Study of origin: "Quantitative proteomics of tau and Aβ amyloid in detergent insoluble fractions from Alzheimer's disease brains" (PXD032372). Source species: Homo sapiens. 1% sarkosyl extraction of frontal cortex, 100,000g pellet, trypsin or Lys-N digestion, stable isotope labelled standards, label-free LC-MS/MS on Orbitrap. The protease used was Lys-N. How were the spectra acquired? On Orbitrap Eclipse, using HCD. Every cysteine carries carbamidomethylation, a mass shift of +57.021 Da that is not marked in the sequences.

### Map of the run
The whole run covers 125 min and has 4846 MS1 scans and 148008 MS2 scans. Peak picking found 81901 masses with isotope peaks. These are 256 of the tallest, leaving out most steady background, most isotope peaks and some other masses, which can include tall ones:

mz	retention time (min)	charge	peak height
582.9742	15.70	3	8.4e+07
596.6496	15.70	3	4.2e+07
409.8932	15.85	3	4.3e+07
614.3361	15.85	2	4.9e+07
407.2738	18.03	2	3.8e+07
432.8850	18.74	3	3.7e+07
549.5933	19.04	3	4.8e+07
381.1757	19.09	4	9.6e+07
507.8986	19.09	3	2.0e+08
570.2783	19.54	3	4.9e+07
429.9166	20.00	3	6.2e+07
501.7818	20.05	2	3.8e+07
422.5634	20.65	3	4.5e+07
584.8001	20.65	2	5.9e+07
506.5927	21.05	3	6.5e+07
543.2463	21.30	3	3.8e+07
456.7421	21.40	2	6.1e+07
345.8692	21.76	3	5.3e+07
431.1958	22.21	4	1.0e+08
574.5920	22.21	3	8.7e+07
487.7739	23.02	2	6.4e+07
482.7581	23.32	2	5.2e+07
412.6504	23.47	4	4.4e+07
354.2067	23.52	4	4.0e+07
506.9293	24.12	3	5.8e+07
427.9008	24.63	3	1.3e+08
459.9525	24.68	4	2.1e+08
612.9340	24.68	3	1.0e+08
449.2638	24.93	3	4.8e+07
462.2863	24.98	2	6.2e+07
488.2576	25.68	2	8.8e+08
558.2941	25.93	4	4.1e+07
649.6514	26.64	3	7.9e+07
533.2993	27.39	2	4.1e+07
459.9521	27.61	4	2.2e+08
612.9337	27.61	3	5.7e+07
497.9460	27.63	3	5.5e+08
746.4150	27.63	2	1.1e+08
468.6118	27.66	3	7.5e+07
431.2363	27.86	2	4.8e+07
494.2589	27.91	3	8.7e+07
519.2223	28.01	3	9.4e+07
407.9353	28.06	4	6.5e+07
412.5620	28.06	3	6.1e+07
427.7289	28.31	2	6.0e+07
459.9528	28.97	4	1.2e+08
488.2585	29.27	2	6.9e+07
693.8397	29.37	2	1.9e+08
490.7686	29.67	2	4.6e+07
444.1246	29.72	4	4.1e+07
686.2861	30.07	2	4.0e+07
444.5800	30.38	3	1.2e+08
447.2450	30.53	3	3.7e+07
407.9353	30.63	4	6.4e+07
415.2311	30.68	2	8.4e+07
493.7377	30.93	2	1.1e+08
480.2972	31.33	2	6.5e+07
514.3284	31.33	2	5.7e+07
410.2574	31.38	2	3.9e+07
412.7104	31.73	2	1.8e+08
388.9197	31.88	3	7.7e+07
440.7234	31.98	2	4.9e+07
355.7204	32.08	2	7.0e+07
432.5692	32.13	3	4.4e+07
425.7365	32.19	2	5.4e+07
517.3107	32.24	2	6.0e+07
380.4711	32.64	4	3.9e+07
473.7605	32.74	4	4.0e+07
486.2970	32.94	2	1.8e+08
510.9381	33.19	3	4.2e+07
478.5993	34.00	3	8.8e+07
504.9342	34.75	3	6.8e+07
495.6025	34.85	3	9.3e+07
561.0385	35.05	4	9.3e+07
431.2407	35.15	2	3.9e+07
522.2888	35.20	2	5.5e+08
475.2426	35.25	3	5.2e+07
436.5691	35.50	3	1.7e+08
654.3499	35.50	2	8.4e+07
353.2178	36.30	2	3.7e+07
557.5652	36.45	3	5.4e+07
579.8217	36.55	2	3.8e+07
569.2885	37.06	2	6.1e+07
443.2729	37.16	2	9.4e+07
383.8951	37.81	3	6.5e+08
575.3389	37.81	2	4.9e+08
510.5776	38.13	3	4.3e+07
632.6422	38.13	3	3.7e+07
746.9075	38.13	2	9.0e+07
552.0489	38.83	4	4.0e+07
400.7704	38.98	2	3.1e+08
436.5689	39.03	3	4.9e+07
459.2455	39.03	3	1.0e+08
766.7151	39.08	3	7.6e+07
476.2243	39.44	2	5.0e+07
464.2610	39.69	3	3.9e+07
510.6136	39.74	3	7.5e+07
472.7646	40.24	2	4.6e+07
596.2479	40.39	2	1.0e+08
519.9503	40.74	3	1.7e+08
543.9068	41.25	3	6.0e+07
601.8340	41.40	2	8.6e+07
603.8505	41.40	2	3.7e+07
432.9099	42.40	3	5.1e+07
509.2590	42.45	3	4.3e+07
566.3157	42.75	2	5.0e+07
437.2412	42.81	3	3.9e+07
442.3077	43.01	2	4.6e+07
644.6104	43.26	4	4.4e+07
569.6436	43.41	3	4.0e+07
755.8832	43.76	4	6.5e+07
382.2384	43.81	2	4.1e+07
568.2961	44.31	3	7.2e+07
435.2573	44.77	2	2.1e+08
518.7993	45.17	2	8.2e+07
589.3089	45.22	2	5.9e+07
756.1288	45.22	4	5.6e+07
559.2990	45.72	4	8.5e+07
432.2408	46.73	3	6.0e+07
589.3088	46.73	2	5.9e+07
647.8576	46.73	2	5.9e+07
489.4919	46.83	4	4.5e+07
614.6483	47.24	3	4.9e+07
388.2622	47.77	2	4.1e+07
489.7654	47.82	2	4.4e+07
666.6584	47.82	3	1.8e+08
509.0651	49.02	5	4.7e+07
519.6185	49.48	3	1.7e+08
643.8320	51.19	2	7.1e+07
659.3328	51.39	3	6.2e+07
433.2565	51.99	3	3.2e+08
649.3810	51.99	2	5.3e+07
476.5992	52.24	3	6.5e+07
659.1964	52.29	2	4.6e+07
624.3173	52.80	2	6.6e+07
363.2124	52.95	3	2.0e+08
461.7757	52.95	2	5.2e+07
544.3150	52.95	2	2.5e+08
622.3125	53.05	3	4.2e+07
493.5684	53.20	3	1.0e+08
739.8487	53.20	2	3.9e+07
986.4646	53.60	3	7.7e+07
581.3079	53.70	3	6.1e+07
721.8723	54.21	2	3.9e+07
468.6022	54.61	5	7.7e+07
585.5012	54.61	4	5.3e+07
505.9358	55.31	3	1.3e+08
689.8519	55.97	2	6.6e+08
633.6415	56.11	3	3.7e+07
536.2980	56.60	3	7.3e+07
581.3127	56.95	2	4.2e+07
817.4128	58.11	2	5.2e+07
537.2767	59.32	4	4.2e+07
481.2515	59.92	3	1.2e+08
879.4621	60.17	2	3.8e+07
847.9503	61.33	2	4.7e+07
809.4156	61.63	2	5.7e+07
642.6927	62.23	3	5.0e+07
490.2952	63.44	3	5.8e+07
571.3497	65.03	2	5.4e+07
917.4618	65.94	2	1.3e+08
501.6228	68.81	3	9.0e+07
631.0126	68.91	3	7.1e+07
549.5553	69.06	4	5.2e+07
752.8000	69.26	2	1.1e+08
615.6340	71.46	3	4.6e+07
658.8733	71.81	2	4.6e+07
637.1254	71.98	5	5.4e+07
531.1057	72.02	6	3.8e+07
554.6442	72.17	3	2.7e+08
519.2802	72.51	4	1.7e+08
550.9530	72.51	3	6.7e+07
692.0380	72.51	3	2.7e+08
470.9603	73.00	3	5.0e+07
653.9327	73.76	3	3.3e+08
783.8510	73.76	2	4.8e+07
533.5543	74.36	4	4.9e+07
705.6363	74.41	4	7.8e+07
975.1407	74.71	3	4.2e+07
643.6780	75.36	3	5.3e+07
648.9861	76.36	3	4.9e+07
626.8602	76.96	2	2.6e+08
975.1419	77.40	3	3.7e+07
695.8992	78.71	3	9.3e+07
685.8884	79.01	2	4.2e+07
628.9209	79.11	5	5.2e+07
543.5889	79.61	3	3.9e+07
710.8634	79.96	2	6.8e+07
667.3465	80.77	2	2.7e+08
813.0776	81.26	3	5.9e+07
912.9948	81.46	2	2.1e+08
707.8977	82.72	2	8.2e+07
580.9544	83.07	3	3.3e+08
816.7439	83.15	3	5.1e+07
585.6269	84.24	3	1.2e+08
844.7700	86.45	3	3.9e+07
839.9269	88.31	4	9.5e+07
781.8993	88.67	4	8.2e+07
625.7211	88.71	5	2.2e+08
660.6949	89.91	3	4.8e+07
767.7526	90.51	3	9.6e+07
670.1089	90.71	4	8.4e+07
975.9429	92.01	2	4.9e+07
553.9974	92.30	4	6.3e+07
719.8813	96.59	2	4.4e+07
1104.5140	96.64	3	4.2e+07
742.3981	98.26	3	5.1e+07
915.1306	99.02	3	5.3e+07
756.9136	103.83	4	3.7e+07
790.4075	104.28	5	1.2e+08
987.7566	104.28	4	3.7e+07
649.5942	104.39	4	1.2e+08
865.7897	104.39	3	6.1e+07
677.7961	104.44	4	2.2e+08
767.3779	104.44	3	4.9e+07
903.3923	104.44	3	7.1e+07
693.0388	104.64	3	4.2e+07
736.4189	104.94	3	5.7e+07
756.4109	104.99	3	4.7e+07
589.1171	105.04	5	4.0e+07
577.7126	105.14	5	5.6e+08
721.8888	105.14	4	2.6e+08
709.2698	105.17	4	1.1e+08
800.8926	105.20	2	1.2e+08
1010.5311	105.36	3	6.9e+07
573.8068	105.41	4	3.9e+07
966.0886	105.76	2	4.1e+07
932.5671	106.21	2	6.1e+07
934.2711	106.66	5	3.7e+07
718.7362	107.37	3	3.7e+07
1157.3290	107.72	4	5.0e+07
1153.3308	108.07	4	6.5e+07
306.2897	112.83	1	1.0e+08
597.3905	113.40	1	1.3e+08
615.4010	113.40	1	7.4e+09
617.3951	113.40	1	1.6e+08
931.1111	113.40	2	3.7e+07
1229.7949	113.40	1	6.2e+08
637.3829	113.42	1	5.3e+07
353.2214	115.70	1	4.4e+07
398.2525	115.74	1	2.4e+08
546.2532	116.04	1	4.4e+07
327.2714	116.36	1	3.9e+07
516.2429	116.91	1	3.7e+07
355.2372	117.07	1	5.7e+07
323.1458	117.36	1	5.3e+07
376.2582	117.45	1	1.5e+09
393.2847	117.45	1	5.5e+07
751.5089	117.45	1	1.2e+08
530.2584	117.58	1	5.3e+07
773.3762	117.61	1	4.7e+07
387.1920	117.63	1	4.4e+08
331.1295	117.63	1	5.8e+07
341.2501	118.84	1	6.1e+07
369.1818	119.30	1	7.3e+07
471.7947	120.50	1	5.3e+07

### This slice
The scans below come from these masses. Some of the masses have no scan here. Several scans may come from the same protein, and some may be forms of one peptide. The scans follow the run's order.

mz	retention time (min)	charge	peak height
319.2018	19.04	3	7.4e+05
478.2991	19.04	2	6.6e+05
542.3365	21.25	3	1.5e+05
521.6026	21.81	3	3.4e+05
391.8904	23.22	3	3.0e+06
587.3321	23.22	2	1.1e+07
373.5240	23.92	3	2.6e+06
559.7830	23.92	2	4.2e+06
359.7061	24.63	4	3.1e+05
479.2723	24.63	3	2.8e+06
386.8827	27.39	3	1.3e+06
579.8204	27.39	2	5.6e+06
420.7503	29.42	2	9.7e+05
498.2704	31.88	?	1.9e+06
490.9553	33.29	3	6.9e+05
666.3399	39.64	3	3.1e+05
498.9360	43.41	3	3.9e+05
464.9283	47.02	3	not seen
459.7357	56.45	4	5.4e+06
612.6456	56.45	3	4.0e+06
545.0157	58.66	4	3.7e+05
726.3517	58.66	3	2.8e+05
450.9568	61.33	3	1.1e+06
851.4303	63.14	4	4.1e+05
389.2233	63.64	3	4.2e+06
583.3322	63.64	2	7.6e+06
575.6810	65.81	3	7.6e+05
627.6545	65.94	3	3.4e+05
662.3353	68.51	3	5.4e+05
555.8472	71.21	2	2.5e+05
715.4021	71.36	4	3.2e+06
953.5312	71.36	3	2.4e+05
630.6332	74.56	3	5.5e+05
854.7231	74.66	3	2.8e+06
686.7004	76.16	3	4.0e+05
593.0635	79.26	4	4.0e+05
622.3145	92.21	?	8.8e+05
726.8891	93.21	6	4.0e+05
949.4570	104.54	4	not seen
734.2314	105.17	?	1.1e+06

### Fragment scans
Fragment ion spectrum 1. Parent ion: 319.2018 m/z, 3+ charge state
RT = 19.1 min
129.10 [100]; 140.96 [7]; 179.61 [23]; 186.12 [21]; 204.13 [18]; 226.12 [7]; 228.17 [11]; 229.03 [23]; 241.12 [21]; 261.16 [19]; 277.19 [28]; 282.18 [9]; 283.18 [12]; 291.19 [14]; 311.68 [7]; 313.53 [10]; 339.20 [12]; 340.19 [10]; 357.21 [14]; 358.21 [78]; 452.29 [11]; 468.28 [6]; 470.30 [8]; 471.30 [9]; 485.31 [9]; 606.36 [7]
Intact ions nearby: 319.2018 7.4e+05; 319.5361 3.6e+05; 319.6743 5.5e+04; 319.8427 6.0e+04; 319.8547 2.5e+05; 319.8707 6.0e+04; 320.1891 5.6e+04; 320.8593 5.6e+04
Top hit: KEVKLPGKG [almost certain]
Explained peaks: {"179.61": "y4++", "186.12": "y2-H2O", "204.13": "y2", "228.17": "internal-VK", "241.12": "b2-NH3", "261.16": "y3", "283.18": "internal-PGK", "291.19": "b5-NH3++", "313.53": "precursor-NH3+++", "339.20": "b3-H2O", "357.21": "b3", "358.21": "y4", "468.28": "b4-NH3", "470.30": "internal-EVKL", "471.30": "y5", "485.31": "b4"}

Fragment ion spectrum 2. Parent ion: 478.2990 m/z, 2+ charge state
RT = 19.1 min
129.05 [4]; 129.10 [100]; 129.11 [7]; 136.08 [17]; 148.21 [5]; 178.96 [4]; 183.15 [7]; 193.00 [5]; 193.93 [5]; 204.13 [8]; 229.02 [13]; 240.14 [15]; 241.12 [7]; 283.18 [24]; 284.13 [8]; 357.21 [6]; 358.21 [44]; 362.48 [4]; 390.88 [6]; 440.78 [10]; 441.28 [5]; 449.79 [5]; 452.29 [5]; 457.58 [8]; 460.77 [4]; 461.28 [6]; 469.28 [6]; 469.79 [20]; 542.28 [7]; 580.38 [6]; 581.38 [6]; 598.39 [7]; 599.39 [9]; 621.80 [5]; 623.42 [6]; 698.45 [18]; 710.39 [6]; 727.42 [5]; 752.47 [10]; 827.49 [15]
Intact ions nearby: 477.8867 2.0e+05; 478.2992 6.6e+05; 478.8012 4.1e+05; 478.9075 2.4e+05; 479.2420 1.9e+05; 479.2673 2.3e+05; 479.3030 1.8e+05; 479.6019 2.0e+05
Same neutral mass as scan 1, at another charge and at about the same time. Recurring here: that scan's b3, y2 and y4.
Top hit: KEVKLPGKG [almost certain]
Explained peaks: {"204.13": "y2", "240.14": "b2-H2O", "241.12": "b2-NH3", "283.18": "internal-PGK", "357.21": "b3", "358.21": "y4", "440.78": "b8++", "469.79": "precursor-NH3++", "580.38": "b5-H2O", "581.38": "b5-NH3", "598.39": "b5", "599.39": "y6", "698.45": "y7", "752.47": "b7", "827.49": "y8"}

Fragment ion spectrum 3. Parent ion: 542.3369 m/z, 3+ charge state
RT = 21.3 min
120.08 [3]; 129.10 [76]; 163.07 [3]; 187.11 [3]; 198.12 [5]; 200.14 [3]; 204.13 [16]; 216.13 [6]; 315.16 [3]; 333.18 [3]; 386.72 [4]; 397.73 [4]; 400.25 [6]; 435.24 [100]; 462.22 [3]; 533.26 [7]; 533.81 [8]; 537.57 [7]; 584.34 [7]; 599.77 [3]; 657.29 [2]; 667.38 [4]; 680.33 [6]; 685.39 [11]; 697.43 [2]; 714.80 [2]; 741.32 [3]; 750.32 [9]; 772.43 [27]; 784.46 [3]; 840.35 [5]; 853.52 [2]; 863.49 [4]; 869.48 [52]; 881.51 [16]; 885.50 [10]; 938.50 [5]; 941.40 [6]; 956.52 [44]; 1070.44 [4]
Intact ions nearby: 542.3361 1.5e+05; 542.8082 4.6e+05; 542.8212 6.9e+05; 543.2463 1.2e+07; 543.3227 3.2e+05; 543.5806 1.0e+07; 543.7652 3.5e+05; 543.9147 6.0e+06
Top hit: KRELNRGVIKQVKG [about even]
Explained peaks: {"187.11": "y2-NH3", "204.13": "y2", "216.13": "y4++"}
Apparently also in the isolation window: KADDKETCFAEEGK/3 at m/z 543.25, with b2 200.14, b3 315.16, y3 333.18, y4 462.22, y5 533.26, y6 680.33, y7 840.35, y8 941.40, y9 1070.44

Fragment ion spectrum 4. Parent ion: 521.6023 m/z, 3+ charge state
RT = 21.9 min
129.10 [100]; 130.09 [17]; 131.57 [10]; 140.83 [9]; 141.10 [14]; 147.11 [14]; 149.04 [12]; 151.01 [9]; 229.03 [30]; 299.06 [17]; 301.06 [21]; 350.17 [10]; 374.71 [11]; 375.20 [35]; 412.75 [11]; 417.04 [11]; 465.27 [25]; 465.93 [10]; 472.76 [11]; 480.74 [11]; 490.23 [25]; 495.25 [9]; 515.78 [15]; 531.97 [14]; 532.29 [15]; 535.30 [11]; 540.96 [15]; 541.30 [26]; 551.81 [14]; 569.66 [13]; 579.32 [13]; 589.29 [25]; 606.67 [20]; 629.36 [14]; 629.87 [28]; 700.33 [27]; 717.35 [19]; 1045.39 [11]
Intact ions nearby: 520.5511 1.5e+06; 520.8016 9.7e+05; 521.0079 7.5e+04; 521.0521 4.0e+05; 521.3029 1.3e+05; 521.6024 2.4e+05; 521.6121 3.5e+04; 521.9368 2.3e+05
Top hit: KRM(ox)IETAQVDERA [highly likely]
Explained peaks: {"350.17": "y6-H2O++", "375.20": "y3", "490.23": "y4", "589.29": "y5", "700.33": "y6-NH3", "717.35": "y6"}

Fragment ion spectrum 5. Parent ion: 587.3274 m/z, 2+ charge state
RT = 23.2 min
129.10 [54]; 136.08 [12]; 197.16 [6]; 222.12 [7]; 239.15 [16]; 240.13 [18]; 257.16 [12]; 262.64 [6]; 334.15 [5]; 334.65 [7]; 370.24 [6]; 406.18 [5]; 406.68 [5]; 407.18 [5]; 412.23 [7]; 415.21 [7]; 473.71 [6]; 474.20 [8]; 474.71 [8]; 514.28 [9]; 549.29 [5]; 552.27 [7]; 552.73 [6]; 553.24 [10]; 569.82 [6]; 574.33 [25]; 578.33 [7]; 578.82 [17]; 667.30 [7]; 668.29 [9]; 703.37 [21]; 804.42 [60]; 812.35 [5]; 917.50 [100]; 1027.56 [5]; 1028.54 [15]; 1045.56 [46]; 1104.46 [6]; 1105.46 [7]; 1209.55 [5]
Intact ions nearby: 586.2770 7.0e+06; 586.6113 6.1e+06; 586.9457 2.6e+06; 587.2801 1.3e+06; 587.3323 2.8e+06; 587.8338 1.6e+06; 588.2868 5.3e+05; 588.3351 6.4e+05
Top hit: KQLTEGTRLQ [highly likely]
Explained peaks: {"239.15": "b2-H2O", "240.13": "b2-NH3", "257.16": "b2", "370.24": "b3", "514.28": "y9-H2O++", "574.33": "y5", "578.33": "precursor-H2O++", "578.82": "precursor-NH3++", "703.37": "y6", "804.42": "y7", "917.50": "y8", "1027.56": "y9-H2O", "1028.54": "y9-NH3", "1045.56": "y9"}

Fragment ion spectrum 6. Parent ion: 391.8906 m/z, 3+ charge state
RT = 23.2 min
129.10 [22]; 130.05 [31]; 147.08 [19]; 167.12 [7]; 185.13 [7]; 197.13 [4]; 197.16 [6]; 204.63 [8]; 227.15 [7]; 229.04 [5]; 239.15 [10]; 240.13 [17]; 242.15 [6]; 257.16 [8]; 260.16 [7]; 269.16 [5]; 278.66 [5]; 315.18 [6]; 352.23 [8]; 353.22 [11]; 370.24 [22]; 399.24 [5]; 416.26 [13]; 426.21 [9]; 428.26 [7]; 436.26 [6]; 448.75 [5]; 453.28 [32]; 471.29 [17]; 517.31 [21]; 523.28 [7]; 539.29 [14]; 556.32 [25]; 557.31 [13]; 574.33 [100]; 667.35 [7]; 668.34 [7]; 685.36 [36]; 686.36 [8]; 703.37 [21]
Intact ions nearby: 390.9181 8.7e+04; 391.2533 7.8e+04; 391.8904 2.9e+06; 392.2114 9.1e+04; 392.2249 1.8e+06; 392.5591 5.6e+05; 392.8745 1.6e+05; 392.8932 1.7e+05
The same neutral mass as scan 5, at another charge and at about the same time. The peaks in common include that scan's b2, b3, y5 and y6.
Top hit: KQLTEGTRLQ [almost certain]
Explained peaks: {"130.05": "y1-NH3", "147.08": "y1", "227.15": "b4-H2O++", "239.15": "b2-H2O", "240.13": "b2-NH3", "242.15": "y2-H2O", "257.16": "b2", "260.16": "y2", "278.66": "y5-H2O++", "315.18": "internal-GTR", "352.23": "b3-H2O", "353.22": "b3-NH3", "370.24": "b3", "399.24": "y3-NH3", "416.26": "y3", "428.26": "internal-GTRL", "448.75": "b8-H2O++", "453.28": "b4-H2O", "471.29": "b4", "517.31": "y4", "523.28": "y9++", "556.32": "y5-H2O", "574.33": "y5", "685.36": "y6-H2O", "703.37": "y6"}

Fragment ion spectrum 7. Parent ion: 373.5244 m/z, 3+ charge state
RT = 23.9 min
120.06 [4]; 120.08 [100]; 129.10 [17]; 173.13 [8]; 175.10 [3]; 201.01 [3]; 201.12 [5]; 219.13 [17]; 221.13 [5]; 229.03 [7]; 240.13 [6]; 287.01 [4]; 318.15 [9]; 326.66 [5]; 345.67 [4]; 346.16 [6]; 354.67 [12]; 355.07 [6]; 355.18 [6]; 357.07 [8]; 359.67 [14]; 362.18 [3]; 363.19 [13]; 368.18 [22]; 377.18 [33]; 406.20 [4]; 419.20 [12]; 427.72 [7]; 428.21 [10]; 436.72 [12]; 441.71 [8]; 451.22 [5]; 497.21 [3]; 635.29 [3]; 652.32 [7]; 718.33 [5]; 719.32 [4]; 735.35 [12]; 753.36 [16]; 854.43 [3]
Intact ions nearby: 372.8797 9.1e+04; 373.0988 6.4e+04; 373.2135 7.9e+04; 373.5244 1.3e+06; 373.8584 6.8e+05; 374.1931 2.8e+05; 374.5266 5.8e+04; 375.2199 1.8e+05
Top hit: KQHGSNTFTV [highly likely]
Explained peaks: {"120.08": "b2-H2O++", "201.12": "y2-H2O", "219.13": "y2", "240.13": "b2-NH3", "318.15": "b6-NH3++", "326.66": "b6++", "368.18": "b7-H2O++", "377.18": "b7++", "441.71": "b8-H2O++", "635.29": "b6-NH3", "652.32": "b6", "735.35": "b7-H2O", "753.36": "b7"}

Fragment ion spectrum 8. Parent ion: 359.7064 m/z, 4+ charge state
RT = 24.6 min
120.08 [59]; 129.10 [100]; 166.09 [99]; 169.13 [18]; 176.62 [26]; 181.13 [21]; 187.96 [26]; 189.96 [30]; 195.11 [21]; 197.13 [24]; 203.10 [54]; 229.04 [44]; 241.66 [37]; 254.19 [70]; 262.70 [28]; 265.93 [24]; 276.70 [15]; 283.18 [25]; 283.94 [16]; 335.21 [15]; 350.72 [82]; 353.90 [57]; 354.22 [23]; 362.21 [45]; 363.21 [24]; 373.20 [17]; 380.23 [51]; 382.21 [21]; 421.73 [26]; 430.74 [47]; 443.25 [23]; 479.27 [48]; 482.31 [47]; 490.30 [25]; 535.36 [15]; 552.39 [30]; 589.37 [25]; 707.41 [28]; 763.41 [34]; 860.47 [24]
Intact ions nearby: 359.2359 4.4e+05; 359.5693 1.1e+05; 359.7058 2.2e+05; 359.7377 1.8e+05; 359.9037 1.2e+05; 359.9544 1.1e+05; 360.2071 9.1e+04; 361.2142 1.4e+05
Top hit: KGPPVPPPPKHTPS [highly likely]
Explained peaks: {"203.10": "y2", "283.18": "b3", "363.21": "b4-NH3", "373.20": "y7-H2O++", "380.23": "b4", "382.21": "y7++", "421.73": "y8-H2O++", "430.74": "y8++", "479.27": "y9++", "763.41": "y7", "860.47": "y8"}

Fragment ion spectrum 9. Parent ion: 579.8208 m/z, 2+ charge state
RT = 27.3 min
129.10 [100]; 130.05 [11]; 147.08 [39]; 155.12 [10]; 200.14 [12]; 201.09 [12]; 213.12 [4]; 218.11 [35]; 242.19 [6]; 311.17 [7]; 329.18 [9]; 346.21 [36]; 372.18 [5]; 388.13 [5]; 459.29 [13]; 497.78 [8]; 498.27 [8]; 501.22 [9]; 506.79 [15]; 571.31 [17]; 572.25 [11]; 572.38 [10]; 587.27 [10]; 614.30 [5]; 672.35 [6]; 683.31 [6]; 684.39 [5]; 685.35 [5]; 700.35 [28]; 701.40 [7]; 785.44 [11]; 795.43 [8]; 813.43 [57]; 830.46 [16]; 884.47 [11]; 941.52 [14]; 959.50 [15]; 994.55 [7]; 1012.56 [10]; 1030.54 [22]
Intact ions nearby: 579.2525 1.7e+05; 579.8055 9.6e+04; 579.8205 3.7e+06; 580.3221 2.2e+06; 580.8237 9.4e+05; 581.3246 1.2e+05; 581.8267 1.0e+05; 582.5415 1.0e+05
Top hit: KAEEELIKAQ [almost certain]
Explained peaks: {"130.05": "y1-NH3", "147.08": "y1", "200.14": "b2", "201.09": "y2-NH3", "218.11": "y2", "242.19": "internal-IK", "311.17": "b3-H2O", "329.18": "b3", "346.21": "y3", "372.18": "internal-EEL", "388.13": "internal-EEE", "459.29": "y4", "497.78": "b9-H2O++", "498.27": "b9-NH3++", "501.22": "internal-EEEL", "506.79": "b9++", "571.31": "precursor-NH3++", "572.38": "y5", "587.27": "b5", "672.35": "a6", "684.39": "y6-NH3", "700.35": "b6", "785.44": "a7", "813.43": "b7", "830.46": "y7", "941.52": "b8", "959.50": "y8", "994.55": "b9-H2O", "1012.56": "b9", "1030.54": "y9"}

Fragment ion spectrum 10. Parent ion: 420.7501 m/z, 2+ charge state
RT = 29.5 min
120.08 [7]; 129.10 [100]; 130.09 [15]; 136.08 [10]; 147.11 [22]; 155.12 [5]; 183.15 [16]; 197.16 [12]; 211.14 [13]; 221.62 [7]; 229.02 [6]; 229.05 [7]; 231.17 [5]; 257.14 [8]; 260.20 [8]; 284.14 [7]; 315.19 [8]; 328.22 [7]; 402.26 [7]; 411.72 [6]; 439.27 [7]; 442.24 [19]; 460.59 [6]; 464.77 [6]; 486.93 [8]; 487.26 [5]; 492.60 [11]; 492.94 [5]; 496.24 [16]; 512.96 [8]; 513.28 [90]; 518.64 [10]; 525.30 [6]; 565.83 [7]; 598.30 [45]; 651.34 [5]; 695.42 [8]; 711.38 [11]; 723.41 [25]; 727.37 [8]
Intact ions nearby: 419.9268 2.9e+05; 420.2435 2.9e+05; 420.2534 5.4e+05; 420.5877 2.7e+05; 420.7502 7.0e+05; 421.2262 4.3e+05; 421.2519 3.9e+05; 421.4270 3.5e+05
Top hit: KQNAAPLV [almost certain]
Explained peaks: {"221.62": "b4++", "231.17": "y2", "257.14": "b5++", "328.22": "y3", "442.24": "b4", "496.24": "b5-NH3", "513.28": "b5", "695.42": "a7", "723.41": "b7"}

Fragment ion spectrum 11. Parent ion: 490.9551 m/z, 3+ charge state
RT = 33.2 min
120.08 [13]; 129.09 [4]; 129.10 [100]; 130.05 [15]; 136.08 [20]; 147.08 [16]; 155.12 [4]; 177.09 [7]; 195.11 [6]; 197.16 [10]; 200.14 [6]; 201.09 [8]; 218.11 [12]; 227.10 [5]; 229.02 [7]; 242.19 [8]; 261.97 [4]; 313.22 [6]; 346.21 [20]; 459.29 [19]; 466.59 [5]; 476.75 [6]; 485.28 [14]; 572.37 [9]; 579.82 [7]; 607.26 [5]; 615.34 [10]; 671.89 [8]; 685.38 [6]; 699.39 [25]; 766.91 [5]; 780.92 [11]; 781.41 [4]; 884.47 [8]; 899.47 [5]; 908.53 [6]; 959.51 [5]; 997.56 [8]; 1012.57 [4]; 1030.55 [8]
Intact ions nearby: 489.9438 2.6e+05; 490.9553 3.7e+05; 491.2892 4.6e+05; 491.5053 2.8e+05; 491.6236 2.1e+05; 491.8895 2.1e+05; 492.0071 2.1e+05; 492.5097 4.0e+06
Against scan 9, the neutral mass is about 312.22 Da heavier. The peaks in common include scan 9's y1, y2, y3, y4, y5, y8 and y9. Shifted by that mass: scan 9's b5 to 899.47 (b8 here), b6 to 1012.57 (b9 here).
Top hit: KIAKAEEELIKAQ [almost certain]
Explained peaks: {"130.05": "y1-NH3", "147.08": "y1", "201.09": "y2-NH3", "218.11": "y2", "242.19": "b2", "313.22": "b3", "346.21": "y3", "459.29": "y4", "485.28": "precursor-NH3+++", "572.37": "y5", "579.82": "y10++", "615.34": "y11++", "671.89": "y12++", "899.47": "b8", "959.51": "y8", "1012.57": "b9", "1030.55": "y9"}

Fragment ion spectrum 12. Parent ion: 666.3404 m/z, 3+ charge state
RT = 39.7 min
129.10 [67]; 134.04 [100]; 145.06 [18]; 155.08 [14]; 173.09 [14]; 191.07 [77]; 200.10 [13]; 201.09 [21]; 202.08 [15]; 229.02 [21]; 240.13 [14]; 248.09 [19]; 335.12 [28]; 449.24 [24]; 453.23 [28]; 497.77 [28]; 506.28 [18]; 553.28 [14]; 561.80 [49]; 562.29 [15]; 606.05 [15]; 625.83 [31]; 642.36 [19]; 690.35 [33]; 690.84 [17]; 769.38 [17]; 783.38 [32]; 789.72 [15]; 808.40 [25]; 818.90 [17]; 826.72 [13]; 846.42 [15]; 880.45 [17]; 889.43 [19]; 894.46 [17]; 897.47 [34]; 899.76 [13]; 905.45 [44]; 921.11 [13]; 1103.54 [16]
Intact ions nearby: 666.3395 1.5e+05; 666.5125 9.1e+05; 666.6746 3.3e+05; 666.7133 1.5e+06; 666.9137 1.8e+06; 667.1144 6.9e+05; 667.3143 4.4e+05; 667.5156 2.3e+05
Top hit: KAPAQTPAEPTPGYEVGQR [about even]
Explained peaks: {"240.13": "b5-NH3++", "453.23": "y8++", "808.40": "y7", "894.46": "b9", "905.45": "y8", "1103.54": "y10"}
Apparently also in the isolation window: KEDLRPSAPQQEGEASKEKEEVAEEAQSGGD/5 at m/z 666.51, with y1 134.04, y2 191.07, y3 248.09, y4 335.12, b5 642.36, b8 897.47

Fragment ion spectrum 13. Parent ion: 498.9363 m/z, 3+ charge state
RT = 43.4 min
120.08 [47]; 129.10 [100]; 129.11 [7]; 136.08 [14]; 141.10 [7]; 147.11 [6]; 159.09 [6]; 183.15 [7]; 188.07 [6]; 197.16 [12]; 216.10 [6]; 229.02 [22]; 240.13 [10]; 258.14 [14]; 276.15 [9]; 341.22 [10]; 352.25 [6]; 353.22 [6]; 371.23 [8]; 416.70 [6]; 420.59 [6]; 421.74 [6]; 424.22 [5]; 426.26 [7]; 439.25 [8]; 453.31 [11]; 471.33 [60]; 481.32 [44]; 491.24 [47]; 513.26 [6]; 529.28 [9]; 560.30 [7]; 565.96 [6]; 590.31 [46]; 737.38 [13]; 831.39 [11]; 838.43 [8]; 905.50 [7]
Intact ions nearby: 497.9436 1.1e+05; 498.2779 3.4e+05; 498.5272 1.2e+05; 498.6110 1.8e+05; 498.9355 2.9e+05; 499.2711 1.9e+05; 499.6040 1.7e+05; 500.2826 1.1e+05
Top hit: KVKWDTFVSQEK [almost certain]
Explained peaks: {"120.08": "imm. F", "129.10": "y1-H2O", "147.11": "y1", "159.09": "imm. W", "258.14": "y2-H2O", "276.15": "y2", "491.24": "y4", "529.28": "internal-VKWD", "590.31": "y5", "737.38": "y6", "838.43": "y7", "905.50": "b7"}

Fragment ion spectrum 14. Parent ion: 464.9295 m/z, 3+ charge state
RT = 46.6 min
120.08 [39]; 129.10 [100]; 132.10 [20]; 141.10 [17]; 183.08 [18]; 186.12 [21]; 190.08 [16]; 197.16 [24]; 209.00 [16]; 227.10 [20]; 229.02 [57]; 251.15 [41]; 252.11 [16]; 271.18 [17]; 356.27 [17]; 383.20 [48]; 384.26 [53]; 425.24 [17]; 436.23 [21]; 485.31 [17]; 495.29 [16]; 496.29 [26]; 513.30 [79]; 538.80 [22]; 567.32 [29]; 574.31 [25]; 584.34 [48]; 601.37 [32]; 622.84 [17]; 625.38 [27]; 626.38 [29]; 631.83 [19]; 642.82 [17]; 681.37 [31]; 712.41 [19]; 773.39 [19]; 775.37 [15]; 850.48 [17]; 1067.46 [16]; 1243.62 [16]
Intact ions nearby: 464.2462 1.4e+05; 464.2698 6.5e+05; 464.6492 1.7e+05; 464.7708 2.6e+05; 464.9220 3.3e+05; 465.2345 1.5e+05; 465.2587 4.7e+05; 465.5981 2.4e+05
Top hit: KFIHVSHLNANI [almost certain]
Explained peaks: {"120.08": "imm. F", "132.10": "y1", "186.12": "b3-H2O++", "425.24": "b7++", "436.23": "internal-HLNA", "538.80": "b9++", "574.31": "b10++", "622.84": "b11-NH3++", "625.38": "b5", "681.37": "y6", "712.41": "b6"}
Apparently also in the isolation window: KAALEAQNALHNI/3 at m/z 464.92, with b3 271.18, b5 513.30, y5 567.32, b6 584.34

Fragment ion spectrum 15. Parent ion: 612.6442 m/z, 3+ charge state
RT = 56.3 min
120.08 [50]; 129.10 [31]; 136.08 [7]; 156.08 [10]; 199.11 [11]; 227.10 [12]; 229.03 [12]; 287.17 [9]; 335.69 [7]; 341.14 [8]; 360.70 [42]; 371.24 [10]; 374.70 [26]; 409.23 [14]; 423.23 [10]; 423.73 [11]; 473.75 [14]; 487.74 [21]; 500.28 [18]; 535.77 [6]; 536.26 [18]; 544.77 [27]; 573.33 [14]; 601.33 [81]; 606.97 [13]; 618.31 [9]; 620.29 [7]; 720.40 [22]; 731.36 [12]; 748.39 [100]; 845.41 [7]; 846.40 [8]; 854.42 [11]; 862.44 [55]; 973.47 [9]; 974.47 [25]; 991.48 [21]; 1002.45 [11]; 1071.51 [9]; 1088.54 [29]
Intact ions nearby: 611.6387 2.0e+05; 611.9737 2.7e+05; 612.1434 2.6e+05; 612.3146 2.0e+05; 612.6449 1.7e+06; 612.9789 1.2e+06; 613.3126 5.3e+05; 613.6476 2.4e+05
Top hit: KCRGVFPENFTERVP [almost certain]
Explained peaks: {"120.08": "imm. F", "199.11": "internal-PE-CO", "227.10": "internal-PE", "341.14": "internal-PEN", "371.24": "y3", "374.70": "b6++", "423.23": "b7++", "423.73": "b7++ isotope", "487.74": "b8++", "500.28": "y4", "535.77": "b9-H2O++", "536.26": "b9-NH3++", "544.77": "b9++", "573.33": "a5", "601.33": "b5", "606.97": "precursor-NH3+++", "618.31": "b10++", "720.40": "a6", "731.36": "b6-NH3", "748.39": "b6", "845.41": "y7-NH3", "854.42": "y14++", "862.44": "y7", "973.47": "y8-H2O", "974.47": "b8", "991.48": "y8", "1071.51": "b9-NH3", "1088.54": "b9"}

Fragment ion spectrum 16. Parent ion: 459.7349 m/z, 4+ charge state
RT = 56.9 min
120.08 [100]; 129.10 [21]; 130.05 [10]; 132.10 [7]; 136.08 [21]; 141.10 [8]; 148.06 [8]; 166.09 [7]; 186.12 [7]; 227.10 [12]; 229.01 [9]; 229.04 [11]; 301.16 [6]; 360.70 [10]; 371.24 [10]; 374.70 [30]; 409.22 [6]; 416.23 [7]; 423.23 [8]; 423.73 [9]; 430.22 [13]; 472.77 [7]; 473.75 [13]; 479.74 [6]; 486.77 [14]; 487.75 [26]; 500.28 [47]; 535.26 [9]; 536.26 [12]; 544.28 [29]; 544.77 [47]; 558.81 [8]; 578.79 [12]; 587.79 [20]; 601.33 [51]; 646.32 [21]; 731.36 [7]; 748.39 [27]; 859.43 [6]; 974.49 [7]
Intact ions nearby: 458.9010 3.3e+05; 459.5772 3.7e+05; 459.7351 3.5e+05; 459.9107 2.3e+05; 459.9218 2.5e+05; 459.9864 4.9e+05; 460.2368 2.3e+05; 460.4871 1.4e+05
Same neutral mass as scan 15, at another charge. Shared peaks include scan 15's b6, b6++, b7++, b8, b8++, b9++, y3 and y4.
Top hit: KCRGVFPENFTERVP [almost certain]
Explained peaks: {"120.08": "imm. F", "186.12": "y3++", "227.10": "internal-PE", "301.16": "b5++", "371.24": "y3", "374.70": "b6++", "423.23": "b7++", "423.73": "b7++ isotope", "487.75": "b8++", "500.28": "y4", "536.26": "b9-NH3++", "544.77": "b9++", "601.33": "b5", "731.36": "b6-NH3", "748.39": "b6", "974.49": "b8"}

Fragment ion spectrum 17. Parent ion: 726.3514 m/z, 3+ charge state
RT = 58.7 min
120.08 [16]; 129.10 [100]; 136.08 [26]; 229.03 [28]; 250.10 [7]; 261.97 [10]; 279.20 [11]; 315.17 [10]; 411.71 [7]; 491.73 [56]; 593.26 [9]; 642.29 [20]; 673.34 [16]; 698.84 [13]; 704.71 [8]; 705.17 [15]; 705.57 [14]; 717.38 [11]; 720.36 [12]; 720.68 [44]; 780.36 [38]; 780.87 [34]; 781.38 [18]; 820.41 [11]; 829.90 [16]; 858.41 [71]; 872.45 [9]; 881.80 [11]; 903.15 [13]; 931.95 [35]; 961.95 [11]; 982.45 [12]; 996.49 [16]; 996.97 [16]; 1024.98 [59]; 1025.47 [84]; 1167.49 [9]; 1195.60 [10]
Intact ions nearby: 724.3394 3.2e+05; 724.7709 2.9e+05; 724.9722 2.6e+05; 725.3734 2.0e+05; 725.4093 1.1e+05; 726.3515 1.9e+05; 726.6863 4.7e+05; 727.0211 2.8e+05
Top hit: KGEFGVYLVSDGSSRPYRC [highly likely]
Explained peaks: {"120.08": "imm. F", "136.08": "imm. Y", "315.17": "b3", "491.73": "y8++", "642.29": "y11++", "698.84": "y12++", "720.68": "precursor-NH3+++", "780.36": "y13++", "781.38": "b7", "829.90": "y14++", "858.41": "y15++", "931.95": "y16++", "982.45": "y8", "1024.98": "y18++", "1025.47": "y18++ isotope", "1167.49": "y10-NH3", "1195.60": "b11"}

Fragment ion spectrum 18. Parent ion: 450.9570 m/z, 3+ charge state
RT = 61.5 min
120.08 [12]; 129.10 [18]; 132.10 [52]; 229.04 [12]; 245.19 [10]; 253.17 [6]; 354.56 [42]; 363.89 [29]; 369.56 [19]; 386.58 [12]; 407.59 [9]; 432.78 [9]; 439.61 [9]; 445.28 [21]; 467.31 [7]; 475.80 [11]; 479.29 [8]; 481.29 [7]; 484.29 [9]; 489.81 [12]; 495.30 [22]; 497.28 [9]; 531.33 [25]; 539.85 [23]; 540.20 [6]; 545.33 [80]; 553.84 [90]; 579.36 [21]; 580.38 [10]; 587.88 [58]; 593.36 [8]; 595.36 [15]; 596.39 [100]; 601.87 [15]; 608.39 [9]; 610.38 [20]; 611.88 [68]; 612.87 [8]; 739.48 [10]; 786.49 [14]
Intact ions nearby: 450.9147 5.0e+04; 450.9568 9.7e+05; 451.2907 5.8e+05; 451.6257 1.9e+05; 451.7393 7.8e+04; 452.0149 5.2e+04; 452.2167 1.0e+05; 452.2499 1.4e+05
Top hit: KLRVDIRPQLL [almost certain]
Explained peaks: {"132.10": "y1", "245.19": "y2", "432.78": "b7-NH3++", "445.28": "precursor-NH3+++", "484.29": "internal-LRVD", "495.30": "internal-IRPQ", "545.33": "b9-NH3++", "553.84": "b9++", "595.36": "b5-NH3", "601.87": "b10-NH3++", "610.38": "b10++", "611.88": "y10++", "739.48": "y6"}

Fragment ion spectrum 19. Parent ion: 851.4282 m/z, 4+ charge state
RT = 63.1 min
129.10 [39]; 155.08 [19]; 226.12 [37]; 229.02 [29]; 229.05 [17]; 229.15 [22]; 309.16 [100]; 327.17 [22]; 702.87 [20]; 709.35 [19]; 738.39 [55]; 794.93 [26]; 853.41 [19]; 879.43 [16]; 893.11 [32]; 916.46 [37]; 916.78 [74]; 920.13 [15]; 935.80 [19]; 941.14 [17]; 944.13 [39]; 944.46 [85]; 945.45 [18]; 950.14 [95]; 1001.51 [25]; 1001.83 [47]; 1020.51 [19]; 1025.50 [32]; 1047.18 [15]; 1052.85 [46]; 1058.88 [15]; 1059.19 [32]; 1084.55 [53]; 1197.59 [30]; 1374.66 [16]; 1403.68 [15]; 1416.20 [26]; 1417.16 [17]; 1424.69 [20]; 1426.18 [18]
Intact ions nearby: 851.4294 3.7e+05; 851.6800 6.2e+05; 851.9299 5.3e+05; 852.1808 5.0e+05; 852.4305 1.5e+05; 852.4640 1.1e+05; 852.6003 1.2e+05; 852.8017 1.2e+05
Top hit: KSPSPPDGSPAATPEIRVNHEPEPAGGATPGATLP [highly likely]
Explained peaks: {"226.12": "internal-PAG", "229.15": "y2", "327.17": "internal-SPAA", "709.35": "b7", "853.41": "b9", "916.46": "b28+++", "950.14": "b29+++", "1001.51": "b31+++", "1001.83": "y31+++", "1084.55": "b21++", "1197.59": "b23++", "1416.20": "b29-NH3++", "1424.69": "b29++"}

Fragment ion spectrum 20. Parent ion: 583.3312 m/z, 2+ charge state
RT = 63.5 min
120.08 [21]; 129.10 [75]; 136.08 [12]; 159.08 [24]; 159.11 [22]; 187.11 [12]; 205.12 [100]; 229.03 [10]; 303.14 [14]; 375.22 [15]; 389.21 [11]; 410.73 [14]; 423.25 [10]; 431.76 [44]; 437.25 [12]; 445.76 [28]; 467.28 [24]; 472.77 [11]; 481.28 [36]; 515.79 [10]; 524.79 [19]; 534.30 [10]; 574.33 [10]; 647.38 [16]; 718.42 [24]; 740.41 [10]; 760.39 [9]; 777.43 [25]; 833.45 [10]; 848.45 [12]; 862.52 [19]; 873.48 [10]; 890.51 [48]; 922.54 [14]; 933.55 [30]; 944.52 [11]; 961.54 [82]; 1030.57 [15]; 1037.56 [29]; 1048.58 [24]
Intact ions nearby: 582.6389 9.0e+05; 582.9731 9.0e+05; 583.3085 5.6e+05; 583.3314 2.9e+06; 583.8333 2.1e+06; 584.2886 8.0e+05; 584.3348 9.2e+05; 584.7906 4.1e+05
Top hit: KDLRTYLASV [almost certain]
Explained peaks: {"136.08": "imm. Y", "159.08": "internal-AS", "187.11": "y2-H2O", "205.12": "y2", "389.21": "b6++", "437.25": "b7-NH3++", "445.76": "b7++", "472.77": "b8-NH3++", "481.28": "b8++", "515.79": "b9-H2O++", "524.79": "b9++", "534.30": "internal-LRTY", "574.33": "precursor-H2O++", "760.39": "b6-NH3", "777.43": "b6", "873.48": "b7-NH3", "890.51": "b7", "922.54": "y8", "933.55": "a8", "944.52": "b8-NH3", "961.54": "b8", "1030.57": "b9-H2O", "1037.56": "y9", "1048.58": "b9"}

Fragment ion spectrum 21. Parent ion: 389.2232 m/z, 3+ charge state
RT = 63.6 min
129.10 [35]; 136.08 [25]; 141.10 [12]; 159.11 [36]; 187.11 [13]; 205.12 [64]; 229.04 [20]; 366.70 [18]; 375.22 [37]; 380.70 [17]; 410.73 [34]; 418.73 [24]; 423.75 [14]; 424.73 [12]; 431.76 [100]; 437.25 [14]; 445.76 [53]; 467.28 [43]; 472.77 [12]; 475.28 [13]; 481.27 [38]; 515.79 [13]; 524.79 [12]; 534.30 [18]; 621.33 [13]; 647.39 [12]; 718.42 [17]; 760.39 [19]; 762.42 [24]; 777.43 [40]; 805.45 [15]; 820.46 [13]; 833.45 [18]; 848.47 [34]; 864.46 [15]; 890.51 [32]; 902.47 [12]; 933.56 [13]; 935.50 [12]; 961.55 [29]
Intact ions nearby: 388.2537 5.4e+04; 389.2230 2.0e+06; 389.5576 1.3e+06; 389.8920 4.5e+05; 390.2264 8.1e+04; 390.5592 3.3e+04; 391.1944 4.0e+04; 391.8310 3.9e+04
Same neutral mass as scan 20, in a different charge state and at about the same time. Shared peaks include scan 20's b6, b7, b7++, b8, b8++, b9++ and y2.
Top hit: KDLRTYLASV [highly likely]
Explained peaks: {"136.08": "imm. Y", "187.11": "y2-H2O", "205.12": "y2", "380.70": "b6-NH3++", "437.25": "b7-NH3++", "445.76": "b7++", "472.77": "b8-NH3++", "481.27": "b8++", "515.79": "b9-H2O++", "524.79": "b9++", "534.30": "y5-H2O", "760.39": "b6-NH3", "777.43": "b6", "890.51": "b7", "933.56": "a8", "961.55": "b8"}

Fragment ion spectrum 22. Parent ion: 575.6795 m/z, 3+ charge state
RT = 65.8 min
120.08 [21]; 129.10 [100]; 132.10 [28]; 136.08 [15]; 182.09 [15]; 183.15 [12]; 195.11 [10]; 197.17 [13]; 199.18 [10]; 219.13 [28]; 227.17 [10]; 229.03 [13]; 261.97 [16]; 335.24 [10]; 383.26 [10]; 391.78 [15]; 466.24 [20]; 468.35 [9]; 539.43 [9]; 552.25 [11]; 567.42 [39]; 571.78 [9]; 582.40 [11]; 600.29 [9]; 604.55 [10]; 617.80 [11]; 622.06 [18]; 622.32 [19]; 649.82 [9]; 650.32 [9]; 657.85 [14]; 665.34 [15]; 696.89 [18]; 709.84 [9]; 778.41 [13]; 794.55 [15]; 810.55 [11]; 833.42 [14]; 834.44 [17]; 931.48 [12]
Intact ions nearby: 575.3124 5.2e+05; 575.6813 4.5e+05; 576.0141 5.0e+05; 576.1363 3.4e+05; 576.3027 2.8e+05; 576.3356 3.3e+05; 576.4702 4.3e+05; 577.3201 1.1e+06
Top hit: KIILVIGGPGSGKGTQSL [highly likely]
Explained peaks: {"132.10": "y1", "219.13": "y2", "383.26": "internal-LVIG", "466.24": "y10++", "468.35": "b4", "539.43": "a5", "567.42": "b5", "794.55": "b8", "834.44": "y9", "931.48": "y10"}

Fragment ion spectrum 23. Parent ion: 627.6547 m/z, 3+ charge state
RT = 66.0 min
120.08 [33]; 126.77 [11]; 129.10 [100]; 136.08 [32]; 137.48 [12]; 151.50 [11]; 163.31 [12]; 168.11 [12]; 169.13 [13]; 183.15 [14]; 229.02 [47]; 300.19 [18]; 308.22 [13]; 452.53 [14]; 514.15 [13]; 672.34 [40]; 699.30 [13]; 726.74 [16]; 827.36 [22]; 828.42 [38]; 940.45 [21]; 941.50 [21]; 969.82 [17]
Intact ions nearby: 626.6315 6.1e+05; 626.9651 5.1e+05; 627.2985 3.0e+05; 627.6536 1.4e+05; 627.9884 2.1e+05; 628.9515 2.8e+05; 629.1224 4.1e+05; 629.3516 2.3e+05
Top hit: KEDYYQILGVPRNASQ [highly likely]
Explained peaks: {"136.08": "imm. Y", "672.34": "y6", "699.30": "b5", "827.36": "b6", "828.42": "y8", "940.45": "b7", "941.50": "y9"}

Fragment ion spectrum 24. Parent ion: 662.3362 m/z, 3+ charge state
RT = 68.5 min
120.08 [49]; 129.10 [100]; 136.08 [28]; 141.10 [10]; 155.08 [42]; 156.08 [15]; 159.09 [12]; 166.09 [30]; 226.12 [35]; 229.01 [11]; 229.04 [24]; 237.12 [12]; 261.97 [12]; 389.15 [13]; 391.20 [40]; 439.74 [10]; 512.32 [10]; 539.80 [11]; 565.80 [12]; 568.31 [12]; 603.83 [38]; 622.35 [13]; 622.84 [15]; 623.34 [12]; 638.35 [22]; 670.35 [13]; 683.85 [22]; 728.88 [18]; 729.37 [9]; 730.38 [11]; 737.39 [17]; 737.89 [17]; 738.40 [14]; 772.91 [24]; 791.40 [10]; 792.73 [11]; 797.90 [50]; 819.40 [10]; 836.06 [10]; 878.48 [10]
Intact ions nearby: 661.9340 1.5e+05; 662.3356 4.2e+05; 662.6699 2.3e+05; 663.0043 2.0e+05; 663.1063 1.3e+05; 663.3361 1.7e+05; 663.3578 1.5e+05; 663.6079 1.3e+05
Top hit: KAAQIGAHTLSGACLDPGAF [highly likely]
Explained peaks: {"120.08": "imm. F", "166.09": "y1", "226.12": "internal-PGA", "237.12": "y2", "389.15": "internal-CLD", "391.20": "y4", "439.74": "b9++", "512.32": "b5", "568.31": "b12++", "603.83": "b13++", "683.85": "b14++", "797.90": "b16++", "878.48": "b9"}

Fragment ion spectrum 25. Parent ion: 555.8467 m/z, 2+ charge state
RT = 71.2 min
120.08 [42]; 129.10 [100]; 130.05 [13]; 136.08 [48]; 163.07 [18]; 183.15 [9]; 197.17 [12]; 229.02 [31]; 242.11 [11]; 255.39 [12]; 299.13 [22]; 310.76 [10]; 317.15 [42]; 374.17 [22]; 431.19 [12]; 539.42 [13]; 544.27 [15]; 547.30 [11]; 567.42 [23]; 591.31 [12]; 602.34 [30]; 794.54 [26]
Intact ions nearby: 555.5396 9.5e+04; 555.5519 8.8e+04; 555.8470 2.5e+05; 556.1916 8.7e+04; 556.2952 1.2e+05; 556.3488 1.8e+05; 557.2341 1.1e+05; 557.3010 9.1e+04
Relative to scan 22, the neutral mass is about 614.34 Da lighter. Shared peaks include scan 22's b5 and b8. Moved by the same mass: scan 22's y10 to 317.15 (y4 here).
Top hit: KIILVIGGPGSG [highly likely]
Explained peaks: {"163.07": "y2", "242.11": "internal-PGS", "299.13": "y4-H2O", "317.15": "y4", "374.17": "y5", "431.19": "y6", "539.42": "a5", "544.27": "y7", "567.42": "b5", "794.54": "b8"}

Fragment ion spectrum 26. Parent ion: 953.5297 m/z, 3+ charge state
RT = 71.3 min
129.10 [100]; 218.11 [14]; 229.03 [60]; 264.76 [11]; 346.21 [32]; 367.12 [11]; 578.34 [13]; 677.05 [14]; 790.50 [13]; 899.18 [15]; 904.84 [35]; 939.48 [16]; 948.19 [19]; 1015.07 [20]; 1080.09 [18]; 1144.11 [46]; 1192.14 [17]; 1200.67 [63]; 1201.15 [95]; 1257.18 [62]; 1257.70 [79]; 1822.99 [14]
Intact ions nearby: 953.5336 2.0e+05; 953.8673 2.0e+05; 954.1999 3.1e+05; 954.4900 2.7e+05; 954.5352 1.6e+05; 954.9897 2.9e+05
Top hit: KLQAHLVAQTNLLRNQAEEELIKAQ [highly likely]
Explained peaks: {"218.11": "y2", "346.21": "y3", "578.34": "b5", "790.50": "b7", "1015.07": "b18++", "1144.11": "b20++", "1192.14": "b21-NH3++", "1200.67": "b21++", "1201.15": "y21-NH3++", "1257.18": "b22++"}

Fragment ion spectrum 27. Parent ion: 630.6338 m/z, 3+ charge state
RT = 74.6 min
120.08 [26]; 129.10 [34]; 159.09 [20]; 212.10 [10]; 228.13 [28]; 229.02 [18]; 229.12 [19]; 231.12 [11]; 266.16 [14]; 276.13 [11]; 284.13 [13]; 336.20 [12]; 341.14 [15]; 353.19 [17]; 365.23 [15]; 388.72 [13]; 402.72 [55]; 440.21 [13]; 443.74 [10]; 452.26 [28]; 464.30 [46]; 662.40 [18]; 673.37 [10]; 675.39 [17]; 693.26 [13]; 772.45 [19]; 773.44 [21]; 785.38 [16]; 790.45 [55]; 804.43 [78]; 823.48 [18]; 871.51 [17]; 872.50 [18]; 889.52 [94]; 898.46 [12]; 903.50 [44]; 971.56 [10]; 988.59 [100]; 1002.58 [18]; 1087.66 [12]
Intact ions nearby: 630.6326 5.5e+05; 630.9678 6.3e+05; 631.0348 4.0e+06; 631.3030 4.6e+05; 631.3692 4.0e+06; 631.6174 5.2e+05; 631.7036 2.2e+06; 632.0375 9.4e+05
Top hit: KIAENNDLLWMDYHQ [highly likely]
Explained peaks: {"159.09": "imm. W", "284.13": "y2", "693.26": "y5", "785.38": "b7", "898.46": "b8"}
Apparently also in the isolation window: KHVVPNEVVVQRLFQV/3 at m/z 631.03, with b2 266.16, b3 365.23, b4 464.30, y5 662.40, b6 675.39, y6 790.45, b7 804.43, y7 889.52, b8 903.50, y8 988.59, b9 1002.58, y9 1087.66

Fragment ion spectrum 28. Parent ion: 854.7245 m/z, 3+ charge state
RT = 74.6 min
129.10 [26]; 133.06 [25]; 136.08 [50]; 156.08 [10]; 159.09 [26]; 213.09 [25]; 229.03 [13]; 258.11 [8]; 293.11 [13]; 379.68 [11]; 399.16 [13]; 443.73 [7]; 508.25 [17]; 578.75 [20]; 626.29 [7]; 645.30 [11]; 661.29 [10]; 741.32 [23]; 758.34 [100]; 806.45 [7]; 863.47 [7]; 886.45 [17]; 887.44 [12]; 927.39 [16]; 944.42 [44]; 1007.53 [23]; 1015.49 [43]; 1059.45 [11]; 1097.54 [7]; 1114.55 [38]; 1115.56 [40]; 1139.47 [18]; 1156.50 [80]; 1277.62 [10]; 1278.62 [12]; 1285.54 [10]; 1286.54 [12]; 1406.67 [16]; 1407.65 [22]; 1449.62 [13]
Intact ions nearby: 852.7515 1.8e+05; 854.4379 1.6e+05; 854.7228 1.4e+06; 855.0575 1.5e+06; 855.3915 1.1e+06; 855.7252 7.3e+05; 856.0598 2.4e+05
Top hit: KLNECLQEVYEPDWPGRDEAN [almost certain]
Explained peaks: {"133.06": "y1", "136.08": "imm. Y", "159.09": "imm. W", "213.09": "internal-PD", "258.11": "internal-QE", "293.11": "internal-YE", "379.68": "y7++", "399.16": "internal-PDW", "443.73": "b7++", "508.25": "b8++", "578.75": "y10++", "626.29": "internal-PGRDEA", "645.30": "b5", "661.29": "y6", "741.32": "y7-NH3", "758.34": "y7", "886.45": "b7", "927.39": "y8-NH3", "944.42": "y8", "1015.49": "b8", "1059.45": "y9", "1097.54": "b9-NH3", "1114.55": "b9", "1115.56": "b9 isotope", "1139.47": "y10-NH3", "1156.50": "y10", "1277.62": "b10", "1285.54": "y11", "1286.54": "y11 isotope", "1406.67": "b11"}

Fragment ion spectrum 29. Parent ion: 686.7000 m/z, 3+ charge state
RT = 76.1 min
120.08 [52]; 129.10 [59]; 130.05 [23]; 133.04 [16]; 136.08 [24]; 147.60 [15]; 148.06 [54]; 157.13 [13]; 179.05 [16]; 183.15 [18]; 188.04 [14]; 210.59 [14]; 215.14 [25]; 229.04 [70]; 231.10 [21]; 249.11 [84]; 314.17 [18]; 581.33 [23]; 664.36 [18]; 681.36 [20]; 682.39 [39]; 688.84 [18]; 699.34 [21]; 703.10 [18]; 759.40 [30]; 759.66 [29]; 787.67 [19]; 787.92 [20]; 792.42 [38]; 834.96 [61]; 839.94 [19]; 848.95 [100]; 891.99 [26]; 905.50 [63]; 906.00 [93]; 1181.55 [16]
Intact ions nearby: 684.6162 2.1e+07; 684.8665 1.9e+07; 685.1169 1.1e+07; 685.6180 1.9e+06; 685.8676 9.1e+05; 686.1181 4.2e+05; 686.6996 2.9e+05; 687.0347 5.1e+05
Top hit: KGAPLNTPVTEDRFGILTE [highly likely]
Explained peaks: {"120.08": "b3-H2O++", "130.05": "y1-H2O", "148.06": "y1", "215.14": "internal-LT", "231.10": "y2-H2O", "249.11": "y2", "581.33": "b6", "681.36": "b13-H2O++", "682.39": "b7", "792.42": "b15++", "839.94": "b16-H2O++", "848.95": "b16++", "905.50": "b17++", "906.00": "b17++ isotope"}

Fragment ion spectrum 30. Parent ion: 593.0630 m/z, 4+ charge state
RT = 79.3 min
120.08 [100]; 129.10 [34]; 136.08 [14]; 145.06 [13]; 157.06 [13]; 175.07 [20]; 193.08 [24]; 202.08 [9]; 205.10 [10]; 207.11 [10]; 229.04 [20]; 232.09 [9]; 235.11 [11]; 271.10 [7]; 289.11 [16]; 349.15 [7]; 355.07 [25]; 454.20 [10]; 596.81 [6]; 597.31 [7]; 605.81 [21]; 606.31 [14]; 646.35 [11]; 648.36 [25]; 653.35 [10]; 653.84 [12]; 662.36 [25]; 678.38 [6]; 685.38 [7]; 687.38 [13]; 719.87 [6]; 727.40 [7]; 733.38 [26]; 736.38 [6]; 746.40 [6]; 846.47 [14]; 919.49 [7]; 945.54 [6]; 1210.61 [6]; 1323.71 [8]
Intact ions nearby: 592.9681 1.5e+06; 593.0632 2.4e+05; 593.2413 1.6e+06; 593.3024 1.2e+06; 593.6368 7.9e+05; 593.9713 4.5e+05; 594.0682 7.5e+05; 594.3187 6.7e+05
Top hit: KEKFSQLAEAYEVLSDEVKR [about even]
Explained peaks: {"120.08": "imm. F", "136.08": "imm. Y", "646.35": "y5", "733.38": "y6", "846.47": "y7", "945.54": "y8"}

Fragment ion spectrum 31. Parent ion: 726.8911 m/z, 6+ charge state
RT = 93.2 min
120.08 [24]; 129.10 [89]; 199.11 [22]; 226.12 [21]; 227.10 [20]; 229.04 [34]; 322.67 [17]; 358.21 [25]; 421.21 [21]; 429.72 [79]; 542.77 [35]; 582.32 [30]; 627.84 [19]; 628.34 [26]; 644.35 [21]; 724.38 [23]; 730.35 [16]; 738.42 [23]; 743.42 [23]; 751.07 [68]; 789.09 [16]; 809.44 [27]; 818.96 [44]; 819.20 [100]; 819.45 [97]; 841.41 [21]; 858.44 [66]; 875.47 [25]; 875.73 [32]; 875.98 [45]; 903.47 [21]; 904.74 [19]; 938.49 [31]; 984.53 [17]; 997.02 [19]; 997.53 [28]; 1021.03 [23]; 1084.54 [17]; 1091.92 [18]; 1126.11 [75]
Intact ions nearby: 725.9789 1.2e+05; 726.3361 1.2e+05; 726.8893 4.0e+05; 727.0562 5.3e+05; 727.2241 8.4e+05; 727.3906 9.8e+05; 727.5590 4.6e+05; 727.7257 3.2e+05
Top hit: KNRSSAVDPEPQVKLEDVLPLAFTRLCEPKEASYSLIR [highly likely]
Explained peaks: {"120.08": "imm. F", "199.11": "internal-PE-CO", "226.12": "b2-NH3", "227.10": "internal-PE", "322.67": "b6++", "421.21": "b8-NH3++", "429.72": "b8++", "542.77": "b10++", "582.32": "y10++", "644.35": "b6", "738.42": "y6", "743.42": "b7", "751.07": "y19+++", "809.44": "y7", "841.41": "b8-NH3", "858.44": "b8", "903.47": "y15-NH3++", "938.49": "y8", "997.02": "b18++", "997.53": "b18++ isotope", "1021.03": "y17++", "1084.54": "b10", "1126.11": "y19++"}

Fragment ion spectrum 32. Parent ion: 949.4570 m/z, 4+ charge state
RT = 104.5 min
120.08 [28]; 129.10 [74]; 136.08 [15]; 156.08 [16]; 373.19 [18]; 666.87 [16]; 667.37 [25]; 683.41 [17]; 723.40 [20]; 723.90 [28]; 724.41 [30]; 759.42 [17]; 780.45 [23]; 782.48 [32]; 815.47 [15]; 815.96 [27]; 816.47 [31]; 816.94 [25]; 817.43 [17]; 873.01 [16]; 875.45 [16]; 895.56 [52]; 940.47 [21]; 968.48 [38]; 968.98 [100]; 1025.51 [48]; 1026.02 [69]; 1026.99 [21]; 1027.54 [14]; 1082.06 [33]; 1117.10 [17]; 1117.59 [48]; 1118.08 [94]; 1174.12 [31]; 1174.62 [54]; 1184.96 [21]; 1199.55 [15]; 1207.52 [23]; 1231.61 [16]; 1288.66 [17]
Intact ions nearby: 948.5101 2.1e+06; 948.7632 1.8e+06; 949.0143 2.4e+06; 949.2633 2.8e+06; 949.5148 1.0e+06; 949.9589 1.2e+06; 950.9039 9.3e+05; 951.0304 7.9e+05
Top hit: KAGDVVLVIPFQNPEEQDEGWLMGVKESDWNQH [about even]
Explained peaks: {"120.08": "b3-H2O++", "156.08": "y1", "683.41": "b7", "782.48": "b8", "895.56": "b9", "1199.55": "y10", "1207.52": "y20++"}

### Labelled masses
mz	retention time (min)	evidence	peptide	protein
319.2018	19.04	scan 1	KEVKLPGKG	HP1BP3
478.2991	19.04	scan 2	KEVKLPGKG	HP1BP3
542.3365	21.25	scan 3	KRELNRGVIKQVKG (uncertain)	HP1BP3, if the peptide is right
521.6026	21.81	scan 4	KRM(ox)IETAQVDERA	RAB21
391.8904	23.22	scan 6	KQLTEGTRLQ	BIN1
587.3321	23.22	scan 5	KQLTEGTRLQ	BIN1
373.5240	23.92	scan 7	KQHGSNTFTV	BIN1
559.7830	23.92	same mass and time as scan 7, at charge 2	KQHGSNTFTV	BIN1
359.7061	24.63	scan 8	KGPPVPPPPKHTPS	BIN1
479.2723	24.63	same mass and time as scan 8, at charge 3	KGPPVPPPPKHTPS	BIN1
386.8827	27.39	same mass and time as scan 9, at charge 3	KAEEELIKAQ	a variant or close relative of BIN1
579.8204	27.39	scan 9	KAEEELIKAQ	a variant or close relative of BIN1
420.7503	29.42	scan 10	KQNAAPLV	AK5
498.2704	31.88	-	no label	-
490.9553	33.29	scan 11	KIAKAEEELIKAQ	a variant or close relative of BIN1
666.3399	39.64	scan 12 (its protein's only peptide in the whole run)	KAPAQTPAEPTPGYEVGQR (uncertain)	TSC2, if the peptide is right (rests on one peptide)
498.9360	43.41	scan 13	KVKWDTFVSQEK	AK5
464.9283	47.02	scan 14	KFIHVSHLNANI	NDUFA9
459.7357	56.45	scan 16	KCRGVFPENFTERVP	BIN1
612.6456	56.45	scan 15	KCRGVFPENFTERVP	BIN1
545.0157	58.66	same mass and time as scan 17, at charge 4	KGEFGVYLVSDGSSRPYRC	NDUFS2
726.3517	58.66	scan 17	KGEFGVYLVSDGSSRPYRC	NDUFS2
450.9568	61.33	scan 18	KLRVDIRPQLL	HP1BP3
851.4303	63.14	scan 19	KSPSPPDGSPAATPEIRVNHEPEPAGGATPGATLP	BIN1
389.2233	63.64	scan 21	KDLRTYLASV	BIN1
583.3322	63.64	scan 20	KDLRTYLASV	BIN1
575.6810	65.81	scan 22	KIILVIGGPGSGKGTQSL	AK5
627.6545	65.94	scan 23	KEDYYQILGVPRNASQ	DNAJA3
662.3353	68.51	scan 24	KAAQIGAHTLSGACLDPGAF	ETFDH
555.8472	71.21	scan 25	KIILVIGGPGSG	AK5
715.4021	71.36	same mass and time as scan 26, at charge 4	KLQAHLVAQTNLLRNQAEEELIKAQ	BIN1
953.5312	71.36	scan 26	KLQAHLVAQTNLLRNQAEEELIKAQ	BIN1
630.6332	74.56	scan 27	KIAENNDLLWMDYHQ	BIN1
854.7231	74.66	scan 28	KLNECLQEVYEPDWPGRDEAN	BIN1
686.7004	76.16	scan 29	KGAPLNTPVTEDRFGILTE	ETFDH
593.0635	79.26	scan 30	KEKFSQLAEAYEVLSDEVKR (uncertain)	DNAJA3, if the peptide is right
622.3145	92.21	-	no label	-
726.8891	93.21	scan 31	KNRSSAVDPEPQVKLEDVLPLAFTRLCEPKEASYSLIR	HP1BP3
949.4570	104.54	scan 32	KAGDVVLVIPFQNPEEQDEGWLMGVKESDWNQH (uncertain)	BIN1, if the peptide is right
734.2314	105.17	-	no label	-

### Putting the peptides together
- Scans 1, 2, 18 and 31: 3 peptides of Heterochromatin protein 1-binding protein 3 (HP1BP3, Q5SSJ5). These scans cover residues 245-282, 291-301 and 533-541 of its 553 residues. Scan 3 may belong here too.
- Scans 5, 6, 7, 8, 9, 11, 15, 16, 19, 20, 21, 26, 27 and 28: 11 peptides of Myc box-dependent-interacting protein 1 (BIN1, O00499) or of its close relatives. Scan 32 may belong here too.
- Scans 10, 13, 22 and 25: 4 peptides of Adenylate kinase isoenzyme 5 (AK5, Q9Y6K8). These scans cover residues 53-64, 133-150 and 279-286 of its 562 residues.
- Scans 24 and 29: 2 peptides of Electron transfer flavoprotein-ubiquinone oxidoreductase, mitochondrial (ETFDH, Q16134). These scans cover residues 105-124 and 134-152 of its 617 residues.